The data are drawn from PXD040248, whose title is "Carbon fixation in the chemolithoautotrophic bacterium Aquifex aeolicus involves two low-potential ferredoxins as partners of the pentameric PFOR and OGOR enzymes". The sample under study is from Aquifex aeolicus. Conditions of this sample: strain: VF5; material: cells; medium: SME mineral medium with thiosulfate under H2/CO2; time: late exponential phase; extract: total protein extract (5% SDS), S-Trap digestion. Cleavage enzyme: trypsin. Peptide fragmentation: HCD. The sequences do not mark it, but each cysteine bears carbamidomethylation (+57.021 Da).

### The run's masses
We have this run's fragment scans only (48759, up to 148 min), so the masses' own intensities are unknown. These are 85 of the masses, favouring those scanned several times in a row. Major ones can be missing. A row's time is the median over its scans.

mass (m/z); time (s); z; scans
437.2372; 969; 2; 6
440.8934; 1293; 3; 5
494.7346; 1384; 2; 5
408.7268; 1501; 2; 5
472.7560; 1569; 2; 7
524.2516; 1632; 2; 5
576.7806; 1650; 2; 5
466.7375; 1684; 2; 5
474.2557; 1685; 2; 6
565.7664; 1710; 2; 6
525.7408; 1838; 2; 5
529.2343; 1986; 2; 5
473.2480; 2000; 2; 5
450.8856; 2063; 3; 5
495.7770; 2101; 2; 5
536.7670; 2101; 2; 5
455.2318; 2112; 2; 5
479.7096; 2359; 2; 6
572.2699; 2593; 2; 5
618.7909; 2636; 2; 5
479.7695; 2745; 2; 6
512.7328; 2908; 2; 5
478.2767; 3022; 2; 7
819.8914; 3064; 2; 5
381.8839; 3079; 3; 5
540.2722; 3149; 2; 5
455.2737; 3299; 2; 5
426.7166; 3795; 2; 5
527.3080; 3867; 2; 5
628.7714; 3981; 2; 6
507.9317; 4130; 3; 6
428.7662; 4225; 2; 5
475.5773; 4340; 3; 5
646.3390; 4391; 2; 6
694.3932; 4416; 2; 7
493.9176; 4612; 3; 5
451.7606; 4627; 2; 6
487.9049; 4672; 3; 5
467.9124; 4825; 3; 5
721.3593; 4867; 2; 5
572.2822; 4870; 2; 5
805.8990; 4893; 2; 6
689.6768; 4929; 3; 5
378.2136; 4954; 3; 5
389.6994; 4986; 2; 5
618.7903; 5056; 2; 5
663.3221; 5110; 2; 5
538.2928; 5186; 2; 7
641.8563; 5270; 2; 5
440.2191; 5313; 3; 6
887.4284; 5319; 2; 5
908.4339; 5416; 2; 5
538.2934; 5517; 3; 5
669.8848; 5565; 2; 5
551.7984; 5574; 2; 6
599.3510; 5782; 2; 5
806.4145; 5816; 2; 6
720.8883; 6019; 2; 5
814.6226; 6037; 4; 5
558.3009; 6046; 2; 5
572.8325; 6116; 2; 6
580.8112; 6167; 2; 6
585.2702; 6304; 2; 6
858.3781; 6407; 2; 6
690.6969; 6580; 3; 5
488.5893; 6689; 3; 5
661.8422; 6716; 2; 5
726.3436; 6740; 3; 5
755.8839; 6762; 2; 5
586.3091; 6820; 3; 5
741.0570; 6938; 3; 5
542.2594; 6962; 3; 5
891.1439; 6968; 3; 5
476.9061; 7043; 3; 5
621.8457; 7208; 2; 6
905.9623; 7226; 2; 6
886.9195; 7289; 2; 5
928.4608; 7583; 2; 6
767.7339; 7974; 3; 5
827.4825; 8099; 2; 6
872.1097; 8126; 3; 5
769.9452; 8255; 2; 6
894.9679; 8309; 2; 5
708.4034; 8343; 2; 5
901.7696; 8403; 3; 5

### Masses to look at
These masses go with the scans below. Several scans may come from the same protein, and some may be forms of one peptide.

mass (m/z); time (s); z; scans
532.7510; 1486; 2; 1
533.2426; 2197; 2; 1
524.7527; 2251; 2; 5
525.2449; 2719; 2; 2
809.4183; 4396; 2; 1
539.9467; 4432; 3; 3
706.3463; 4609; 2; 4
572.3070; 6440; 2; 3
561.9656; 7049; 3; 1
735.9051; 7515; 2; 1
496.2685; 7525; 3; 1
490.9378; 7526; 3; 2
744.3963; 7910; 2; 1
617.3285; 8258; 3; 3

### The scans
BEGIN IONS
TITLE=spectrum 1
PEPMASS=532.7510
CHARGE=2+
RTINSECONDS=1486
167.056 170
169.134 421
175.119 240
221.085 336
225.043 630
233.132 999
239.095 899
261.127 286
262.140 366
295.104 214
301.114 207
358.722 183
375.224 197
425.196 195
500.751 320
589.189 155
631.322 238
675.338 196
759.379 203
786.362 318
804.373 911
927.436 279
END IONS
Annotation: y(2) +DK 262.140; y(3) +I 375.224; y(6) +NGE 675.338; y(7) +E 804.373; b(2) +M[Oxidation]I 261.127; y(7)-H2O 786.362; a(2) 233.132; precursor-CH4SO++ 500.751; internal-ENG 301.114
Sequence: M[Oxidation]IENGEIDK (prob. 99%)
Source protein: Small ribosomal subunit protein bS20 (rpsT, O67643)

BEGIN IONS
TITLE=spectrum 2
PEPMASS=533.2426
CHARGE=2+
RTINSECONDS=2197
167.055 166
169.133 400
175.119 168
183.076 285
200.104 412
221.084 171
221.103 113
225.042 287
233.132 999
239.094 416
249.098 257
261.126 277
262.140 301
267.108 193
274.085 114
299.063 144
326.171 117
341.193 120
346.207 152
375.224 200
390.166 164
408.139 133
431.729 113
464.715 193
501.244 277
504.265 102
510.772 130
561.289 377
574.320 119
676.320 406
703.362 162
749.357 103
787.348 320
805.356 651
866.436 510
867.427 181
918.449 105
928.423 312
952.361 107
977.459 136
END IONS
Compared with scan 1, this peptide measures about 0.98 Da heavier. The peaks in common include scan 1's b(2), y(2) and y(3). Shifted by that mass: that scan's y(6) to 676.320, y(7) to 805.356.
Annotation: y(2) +DK 262.140; y(3) +I 375.224; y(4) +E 504.265; y(5) +G 561.289; y(6) +N[Deamidated] 676.320; y(7) +E 805.356; y(8) +I 918.449; b(2) +M[Oxidation]I 261.126; b(3) +E 390.166; y(7)-H2O 787.348; b(3)-CH4SO 326.171; a(2) 233.132; precursor-CH4SO++ 501.244
Sequence: M[Oxidation]IEN[Deamidated]GEIDK (prob. 99%)
Source protein: Small ribosomal subunit protein bS20 (rpsT, O67643)

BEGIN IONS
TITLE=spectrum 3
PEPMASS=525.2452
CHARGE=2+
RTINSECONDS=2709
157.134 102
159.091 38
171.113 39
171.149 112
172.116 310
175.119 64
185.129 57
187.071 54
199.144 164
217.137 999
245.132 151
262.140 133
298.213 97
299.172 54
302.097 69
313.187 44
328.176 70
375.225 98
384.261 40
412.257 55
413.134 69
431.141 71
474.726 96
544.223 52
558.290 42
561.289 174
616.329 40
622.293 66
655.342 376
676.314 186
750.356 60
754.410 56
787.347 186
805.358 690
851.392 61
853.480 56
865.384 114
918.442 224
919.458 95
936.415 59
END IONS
Relative to scan 2, the neutral mass is about 15.99 Da lighter. Recurring here: that scan's y(2), y(3), y(5), y(6), y(7) and y(8). Shifted by that mass: that scan's b(2) to 245.132.
Annotation: y(2) +DK 262.140; y(3) +I 375.225; y(5) +GE 561.289; y(6) +N[Deamidated] 676.314; y(7) +E 805.358; y(8) +I 918.442; b(2) +MI 245.132; y(7)-H2O 787.347; a(2) 217.137; internal-GE 187.071; internal-EN[Deamidated]G 302.097; internal-EN[Deamidated]GE 431.141
Sequence: MIEN[Deamidated]GEIDK (prob. 99%)
Source protein: Small ribosomal subunit protein bS20 (rpsT, O67643)

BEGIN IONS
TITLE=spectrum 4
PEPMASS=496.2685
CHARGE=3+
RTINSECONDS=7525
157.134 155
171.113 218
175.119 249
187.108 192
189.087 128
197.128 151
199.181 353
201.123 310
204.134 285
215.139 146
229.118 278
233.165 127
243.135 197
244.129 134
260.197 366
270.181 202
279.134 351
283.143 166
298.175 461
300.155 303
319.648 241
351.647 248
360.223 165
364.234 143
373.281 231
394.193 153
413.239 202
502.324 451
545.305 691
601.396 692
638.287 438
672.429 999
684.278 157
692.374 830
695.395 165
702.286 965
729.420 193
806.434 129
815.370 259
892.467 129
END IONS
Annotation: y(2) +LK 260.197; y(3) +I 373.281; y(4) +E 502.324; y(5) +V 601.396; y(6) +A 672.429; b(6) 702.286; b(6)++ 351.647; b(7) +I 815.370; b(6)-CH4SO 638.287; b(6)-H2O 684.278; internal-DIA 300.155; internal-IAVE 413.239
Sequence: GM[Oxidation]RPEDIAVEILK (prob. 99%)
Source protein: 33 kDa chaperonin (hslO, O67810)

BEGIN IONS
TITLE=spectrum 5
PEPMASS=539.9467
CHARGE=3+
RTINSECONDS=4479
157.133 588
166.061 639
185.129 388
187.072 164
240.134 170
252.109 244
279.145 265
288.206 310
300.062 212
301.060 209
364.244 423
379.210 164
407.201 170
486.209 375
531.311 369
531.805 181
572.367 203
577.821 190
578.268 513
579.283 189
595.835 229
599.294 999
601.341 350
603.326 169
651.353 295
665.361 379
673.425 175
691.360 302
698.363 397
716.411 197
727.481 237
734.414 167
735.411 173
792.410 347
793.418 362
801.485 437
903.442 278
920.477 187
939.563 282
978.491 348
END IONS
Annotation: y(7) 691.360; y(8) +T 792.410; y(9) +Q 920.477; b(5) 486.209; b(6) +L 599.294; b(7) +V 698.363; y(9)-NH3 903.442
Sequence: HAGGYLVQTLGGTSEK (prob. 90%)
Source protein: 33 kDa chaperonin (hslO, O67810)

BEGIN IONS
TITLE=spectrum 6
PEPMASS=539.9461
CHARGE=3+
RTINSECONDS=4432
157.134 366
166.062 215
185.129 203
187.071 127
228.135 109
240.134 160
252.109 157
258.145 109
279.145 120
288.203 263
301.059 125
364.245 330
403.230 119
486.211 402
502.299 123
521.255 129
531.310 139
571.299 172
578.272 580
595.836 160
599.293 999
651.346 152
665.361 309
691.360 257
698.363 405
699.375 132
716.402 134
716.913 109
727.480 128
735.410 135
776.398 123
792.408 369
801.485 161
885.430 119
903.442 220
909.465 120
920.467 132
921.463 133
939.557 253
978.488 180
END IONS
Same precursor as scan 5. Shared peaks include that scan's b(5), b(6), b(7), y(7), y(8) and y(9).
Annotation: y(5) 521.255; y(6) +G 578.272; y(7) +L 691.360; y(8) +T 792.408; y(9) +Q 920.467; b(5) 486.211; b(6) +L 599.293; b(7) +V 698.363; y(2)-H2O 258.145; y(9)-NH3 903.442; b(9)-H2O 909.465; a(6) 571.299; internal-VQ 228.135; y(9) M+1 921.463
Sequence: HAGGYLVQTLGGTSEK (prob. 90%)
Source protein: 33 kDa chaperonin (hslO, O67810)

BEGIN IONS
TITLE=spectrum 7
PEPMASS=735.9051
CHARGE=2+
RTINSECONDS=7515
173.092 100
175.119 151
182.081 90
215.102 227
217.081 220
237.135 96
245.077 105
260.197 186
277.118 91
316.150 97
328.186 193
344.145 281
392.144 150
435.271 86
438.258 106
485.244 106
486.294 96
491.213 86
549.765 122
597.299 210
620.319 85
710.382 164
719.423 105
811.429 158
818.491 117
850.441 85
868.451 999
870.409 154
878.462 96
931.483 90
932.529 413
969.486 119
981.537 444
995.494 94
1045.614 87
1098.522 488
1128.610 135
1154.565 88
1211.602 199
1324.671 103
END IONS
Annotation: y(2) +LK 260.197; b(8) 870.409; b(9) +V 969.486; b(9)++ 485.244; b(10) +E 1098.522; b(10)++ 549.765; b(11) +I 1211.602; b(12) +L 1324.671; b(11)-H2O++ 597.299
Sequence: GMRPEDIAVEILK (prob. 90%)
Source protein: 33 kDa chaperonin (hslO, O67810)
Probable co-eluting peptide: VDEFLGTLSTAYR (2+), giving y(1) 175.119; b(2) 215.102; b(3) 344.145; b(4) 491.213; y(6) 710.382; y(7) 811.429; y(8) 868.451; y(9) 981.537

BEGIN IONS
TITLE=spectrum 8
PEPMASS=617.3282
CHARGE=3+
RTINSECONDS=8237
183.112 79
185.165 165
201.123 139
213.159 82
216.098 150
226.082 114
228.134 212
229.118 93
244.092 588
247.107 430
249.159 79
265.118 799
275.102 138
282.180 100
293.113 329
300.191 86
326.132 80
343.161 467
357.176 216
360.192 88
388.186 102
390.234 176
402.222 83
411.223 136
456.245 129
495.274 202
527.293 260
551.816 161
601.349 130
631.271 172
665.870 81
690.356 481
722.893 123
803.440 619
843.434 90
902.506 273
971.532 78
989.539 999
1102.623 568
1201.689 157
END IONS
Annotation: y(4) 390.234; y(5) +H 527.293; y(6) +Y 690.356; y(7) +I 803.440; y(7)++ 402.222; y(8) +V 902.506; y(9) +S 989.539; y(9)++ 495.274; y(10) +I 1102.623; y(10)++ 551.816; y(11) +V 1201.689; y(11)++ 601.349; y(12)++ +E 665.870; y(13)++ +N 722.893; b(2) +EY 293.113; y(2)-NH3 201.123; y(9)-H2O 971.532; b(2)-H2O 275.102; b(3)-H2O 388.186; b(5)-H2O 631.271; a(2) 265.118; internal-VI-CO 185.165; internal-VI 213.159; internal-NE-CO 216.098; internal-NE-H2O 226.082; internal-IN 228.134; internal-EV 229.118; internal-NE 244.092; internal-VIS-H2O 282.180; internal-VIS 300.191; internal-NEV 343.161; internal-INE 357.176; internal-INEV 456.245
Sequence: EYINEVISVIYHTAAK (prob. 99%)
Source protein: Small ribosomal subunit protein bS20 (rpsT, O67643)

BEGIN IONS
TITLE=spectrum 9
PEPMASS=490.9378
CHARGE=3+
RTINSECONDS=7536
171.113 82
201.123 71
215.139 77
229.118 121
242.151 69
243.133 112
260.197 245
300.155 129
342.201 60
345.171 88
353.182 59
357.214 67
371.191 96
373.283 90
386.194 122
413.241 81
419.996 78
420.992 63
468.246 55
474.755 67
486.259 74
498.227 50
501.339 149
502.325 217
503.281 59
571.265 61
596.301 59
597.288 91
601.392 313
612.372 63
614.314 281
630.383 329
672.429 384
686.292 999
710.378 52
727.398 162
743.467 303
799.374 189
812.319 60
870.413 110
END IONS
Relative to scan 4, the neutral mass is about 15.99 Da lighter. Shared peaks include scan 4's y(2), y(3), y(4), y(5) and y(6). Shifted by that mass: scan 4's b(6) to 686.292, b(7) to 799.374.
Annotation: y(2) +LK 260.197; y(3) +I 373.283; y(4) +E 502.325; y(5) +V 601.392; y(6) +A 672.429; b(3) +GMR 345.171; b(5) +PE 571.265; b(6) +D 686.292; b(7) +I 799.374; b(8) +A 870.413; internal-AV 171.113; internal-DI-CO 201.123; internal-EI-CO 215.139; internal-DI 229.118; internal-EI 243.133; internal-DIA 300.155; internal-VEI 342.201; internal-IAVE 413.241; internal-RPED 498.227
Sequence: GMRPEDIAVEILK (prob. 99%)
Source protein: 33 kDa chaperonin (hslO, O67810)
Probable co-eluting peptide: KDIEQILELQLK (3+), giving b(3) 357.214; b(4) 486.259; y(4) 501.339; b(5) 614.314; y(5) 630.383; b(6) 727.398; y(6) 743.467

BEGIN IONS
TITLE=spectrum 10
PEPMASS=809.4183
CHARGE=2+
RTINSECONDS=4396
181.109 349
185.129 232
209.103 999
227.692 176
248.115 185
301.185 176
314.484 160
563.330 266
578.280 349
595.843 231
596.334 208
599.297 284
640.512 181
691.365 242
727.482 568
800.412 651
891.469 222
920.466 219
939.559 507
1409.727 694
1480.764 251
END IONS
Same neutral mass as scan 5, in a different charge state. The peaks in common include scan 5's b(6), y(7) and y(9).
Annotation: y(6) 578.280; y(7) +L 691.365; y(9) +QT 920.466; y(14) 1409.727; y(15) +A 1480.764; b(2) +HA 209.103; b(6) 599.297; b(3)-H2O 248.115; a(2) 181.109; precursor-H2O++ 800.412
Sequence: HAGGYLVQTLGGTSEK (prob. 90%)
Source protein: 33 kDa chaperonin (hslO, O67810)

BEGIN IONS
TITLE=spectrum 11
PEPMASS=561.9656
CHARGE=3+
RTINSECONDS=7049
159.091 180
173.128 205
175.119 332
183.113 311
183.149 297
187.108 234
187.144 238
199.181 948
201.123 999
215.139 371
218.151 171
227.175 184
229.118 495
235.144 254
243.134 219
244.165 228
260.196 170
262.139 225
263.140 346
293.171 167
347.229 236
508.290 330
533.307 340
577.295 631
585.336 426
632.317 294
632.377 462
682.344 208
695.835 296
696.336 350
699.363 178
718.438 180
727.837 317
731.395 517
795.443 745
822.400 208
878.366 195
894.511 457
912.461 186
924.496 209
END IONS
Annotation: y(2) +AK 218.151; y(6) 632.317; y(7) +V 731.395; b(2) +IE 243.134; b(7) 682.344; y(2)-NH3 201.123; b(9)-H2O 822.400; a(2) 215.139
Sequence: IEGDGPIGTIVVEADAK (prob. 90%)
Source protein: 33 kDa chaperonin (hslO, O67810)
Probable co-eluting peptide: EVVYVWSLK (2+), giving b(2) 229.118; y(2) 260.196; y(3) 347.229; y(4) 533.307; y(5) 632.377; y(6) 795.443; y(7) 894.511

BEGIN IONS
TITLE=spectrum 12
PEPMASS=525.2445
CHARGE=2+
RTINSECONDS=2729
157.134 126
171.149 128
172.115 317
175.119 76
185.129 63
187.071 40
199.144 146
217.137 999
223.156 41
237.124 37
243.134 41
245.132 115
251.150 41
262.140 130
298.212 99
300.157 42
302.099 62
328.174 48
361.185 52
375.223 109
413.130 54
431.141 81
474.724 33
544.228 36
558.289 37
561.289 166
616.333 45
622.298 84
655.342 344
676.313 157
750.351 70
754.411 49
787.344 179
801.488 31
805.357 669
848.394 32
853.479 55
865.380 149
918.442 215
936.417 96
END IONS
Same precursor as scan 3 and at about the same time. The peaks in common include that scan's b(2), y(2), y(3), y(5), y(6), y(7) and y(8).
Annotation: y(2) +DK 262.140; y(3) +I 375.223; y(5) +GE 561.289; y(6) +N[Deamidated] 676.313; y(7) +E 805.357; y(8) +I 918.442; b(2) +MI 245.132; y(7)-H2O 787.344; a(2) 217.137; internal-GE 187.071; internal-IE 243.134; internal-GEI 300.157; internal-EN[Deamidated]G 302.099; internal-EN[Deamidated]GE 431.141
Sequence: MIEN[Deamidated]GEIDK (prob. 99%)
Source protein: Small ribosomal subunit protein bS20 (rpsT, O67643)

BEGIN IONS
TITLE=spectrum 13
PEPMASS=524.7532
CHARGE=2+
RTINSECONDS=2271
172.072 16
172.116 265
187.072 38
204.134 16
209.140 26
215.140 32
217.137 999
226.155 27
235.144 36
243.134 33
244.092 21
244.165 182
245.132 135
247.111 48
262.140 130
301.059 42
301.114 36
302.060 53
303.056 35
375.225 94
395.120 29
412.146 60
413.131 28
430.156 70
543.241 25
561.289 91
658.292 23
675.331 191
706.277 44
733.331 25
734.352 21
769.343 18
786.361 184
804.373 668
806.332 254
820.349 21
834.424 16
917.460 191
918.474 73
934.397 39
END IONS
Against scan 12, this peptide measures about 0.98 Da lighter. The peaks in common include that scan's b(2), y(2), y(3) and y(5). Shifted by that mass: that scan's y(6) to 675.331, y(7) to 804.373, y(8) to 917.460.
Annotation: y(2) +DK 262.140; y(3) +I 375.225; y(5) +GE 561.289; y(6) +N 675.331; y(7) +E 804.373; y(8) +I 917.460; b(2) +MI 245.132; y(7)-H2O 786.361; a(2) 217.137; internal-NG 172.072; internal-GE 187.072; internal-IE-CO 215.140; internal-IE 243.134; internal-EN 244.092; internal-ENG 301.114; internal-ENGE 430.156
Sequence: MIENGEIDK (prob. 99%)
Source protein: Small ribosomal subunit protein bS20 (rpsT, O67643)

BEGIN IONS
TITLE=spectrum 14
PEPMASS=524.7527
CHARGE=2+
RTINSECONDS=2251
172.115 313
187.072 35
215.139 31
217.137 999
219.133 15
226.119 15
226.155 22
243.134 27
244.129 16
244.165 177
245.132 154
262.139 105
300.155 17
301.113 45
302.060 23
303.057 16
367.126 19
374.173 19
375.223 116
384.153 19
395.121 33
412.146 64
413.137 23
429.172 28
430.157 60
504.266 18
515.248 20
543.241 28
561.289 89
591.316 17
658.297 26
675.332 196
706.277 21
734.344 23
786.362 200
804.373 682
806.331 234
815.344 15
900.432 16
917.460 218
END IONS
Same precursor as scan 13 and at about the same time. Shared peaks include that scan's b(2), y(2), y(3), y(5), y(6), y(7) and y(8).
Annotation: y(2) +DK 262.139; y(3) +I 375.223; y(4) +E 504.266; y(5) +G 561.289; y(6) +N 675.332; y(7) +E 804.373; y(8) +I 917.460; b(2) +MI 245.132; b(3) +E 374.173; y(2)-H2O 244.129; y(7)-H2O 786.362; y(8)-NH3 900.432; a(2) 217.137; internal-GE 187.072; internal-IE-CO 215.139; internal-IE 243.134; internal-GEI 300.155; internal-ENG 301.113; internal-ENGE 430.157
Sequence: MIENGEIDK (prob. 99%)
Source protein: Small ribosomal subunit protein bS20 (rpsT, O67643)

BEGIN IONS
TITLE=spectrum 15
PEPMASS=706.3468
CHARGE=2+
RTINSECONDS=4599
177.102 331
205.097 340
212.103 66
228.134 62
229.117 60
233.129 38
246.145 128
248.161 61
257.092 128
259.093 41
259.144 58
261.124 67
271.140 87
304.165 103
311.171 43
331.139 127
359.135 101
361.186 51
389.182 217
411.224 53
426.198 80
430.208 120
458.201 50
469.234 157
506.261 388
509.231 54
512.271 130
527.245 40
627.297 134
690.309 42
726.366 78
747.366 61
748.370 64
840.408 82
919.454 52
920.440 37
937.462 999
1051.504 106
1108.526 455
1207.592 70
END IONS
Annotation: y(2) +TK 248.161; y(3) +Y 411.224; y(4) +T 512.271; y(5) +D 627.297; y(6) +V 726.366; y(7) +N 840.408; y(8) +P 937.462; y(8)++ 469.234; y(9) +N 1051.504; y(10) +G 1108.526; y(11) +V 1207.592; b(2) +GF 205.097; b(3) +V 304.165; b(4) +G 361.186; y(8)-H2O 919.454; y(8)-NH3 920.440; b(5)-NH3 458.201; a(2) 177.102; internal-NP 212.103; internal-VGN 271.140; internal-PNV 311.171; internal-PNVD 426.198; internal-PNVDT 527.245; internal-PNVDTY 690.309
Sequence: GFVGNPNVDTYTK (prob. 99%)
Source protein: 33 kDa chaperonin (hslO, O67810)

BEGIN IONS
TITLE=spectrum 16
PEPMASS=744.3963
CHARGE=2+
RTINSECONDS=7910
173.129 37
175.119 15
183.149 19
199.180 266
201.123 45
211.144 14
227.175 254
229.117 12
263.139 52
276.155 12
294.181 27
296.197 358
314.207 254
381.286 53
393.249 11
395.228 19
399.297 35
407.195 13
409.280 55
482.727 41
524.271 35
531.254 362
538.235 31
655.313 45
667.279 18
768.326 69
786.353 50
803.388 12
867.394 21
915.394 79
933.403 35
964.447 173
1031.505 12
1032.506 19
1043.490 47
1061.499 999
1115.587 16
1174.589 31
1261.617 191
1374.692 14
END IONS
Annotation: y(2) +EK 276.155; y(3) +M 407.195; y(4) +M 538.235; y(5) +E 667.279; y(6) +T 768.326; y(7) +V 867.394; y(8) +P 964.447; y(8)++ 482.727; y(9) +P 1061.499; y(9)++ 531.254; y(10) +L 1174.589; y(11) +S 1261.617; y(12) +L 1374.692; b(2) +IL 227.175; b(3) +S 314.207; y(9)-H2O 1043.490; b(3)-H2O 296.197; b(4)-H2O 409.280; a(2) 199.180; internal-LS-CO 173.129; internal-LP-CO 183.149; internal-LS 201.123; internal-LP 211.144; internal-PPV 294.181; internal-SLPP 395.228; internal-PPVTE 524.271; internal-PPVTEM 655.313
Sequence: ILSLPPVTEMMEK (prob. 99%)
Source protein: 33 kDa chaperonin (hslO, O67810)

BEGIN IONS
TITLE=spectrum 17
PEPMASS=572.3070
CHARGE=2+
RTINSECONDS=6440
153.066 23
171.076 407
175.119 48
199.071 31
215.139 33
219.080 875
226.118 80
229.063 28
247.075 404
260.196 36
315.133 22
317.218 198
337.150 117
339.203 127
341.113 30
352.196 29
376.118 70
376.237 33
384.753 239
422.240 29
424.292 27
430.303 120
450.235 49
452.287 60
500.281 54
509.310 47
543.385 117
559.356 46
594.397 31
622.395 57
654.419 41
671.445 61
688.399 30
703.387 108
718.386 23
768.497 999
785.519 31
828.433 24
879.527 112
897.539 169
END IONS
Annotation: y(2) +LK 260.196; y(3) +G 317.218; y(4) +I 430.303; y(5) +L 543.385; y(6) +Q 671.445; y(7) +P 768.497; y(7)++ 384.753; y(8) +E 897.539; b(2) +DM 247.075; b(3) +E 376.118; y(6)-NH3 654.419; y(7)-NH3++ 376.237; y(8)-H2O 879.527; b(2)-H2O 229.063; a(2) 219.080; internal-PQ 226.118; internal-PQL 339.203; internal-PQLI 452.287; internal-PQLIG 509.310; internal-PQLIGL 622.395
Sequence: DMEPQLIGLK (prob. 99%)
Source protein: 33 kDa chaperonin (hslO, O67810)

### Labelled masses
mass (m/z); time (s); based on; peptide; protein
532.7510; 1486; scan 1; M[Oxidation]IENGEIDK; rpsT
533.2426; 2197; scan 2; M[Oxidation]IEN[Deamidated]GEIDK; rpsT
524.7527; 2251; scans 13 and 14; MIENGEIDK; rpsT
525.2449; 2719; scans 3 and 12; MIEN[Deamidated]GEIDK; rpsT
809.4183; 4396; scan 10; HAGGYLVQTLGGTSEK; hslO
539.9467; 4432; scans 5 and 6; HAGGYLVQTLGGTSEK; hslO
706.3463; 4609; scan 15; GFVGNPNVDTYTK; hslO
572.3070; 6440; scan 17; DMEPQLIGLK; hslO
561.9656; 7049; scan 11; IEGDGPIGTIVVEADAK; hslO
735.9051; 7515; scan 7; GMRPEDIAVEILK; hslO
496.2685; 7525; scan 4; GM[Oxidation]RPEDIAVEILK; hslO
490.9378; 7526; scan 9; GMRPEDIAVEILK; hslO
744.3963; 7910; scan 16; ILSLPPVTEMMEK; hslO
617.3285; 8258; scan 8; EYINEVISVIYHTAAK; rpsT

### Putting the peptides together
- Scans 1, 2, 3, 8, 12, 13 and 14: 2 peptides of Small ribosomal subunit protein bS20 (rpsT, O67643). These scans cover residues 38-46 and 49-64 of its 94 residues.
- Scans 4, 5, 6, 7, 9, 10, 11, 15, 16 and 17: 6 peptides of 33 kDa chaperonin (hslO, O67810). These scans cover residues 88-104, 109-121, 195-210 and 219-254 of its 325 residues.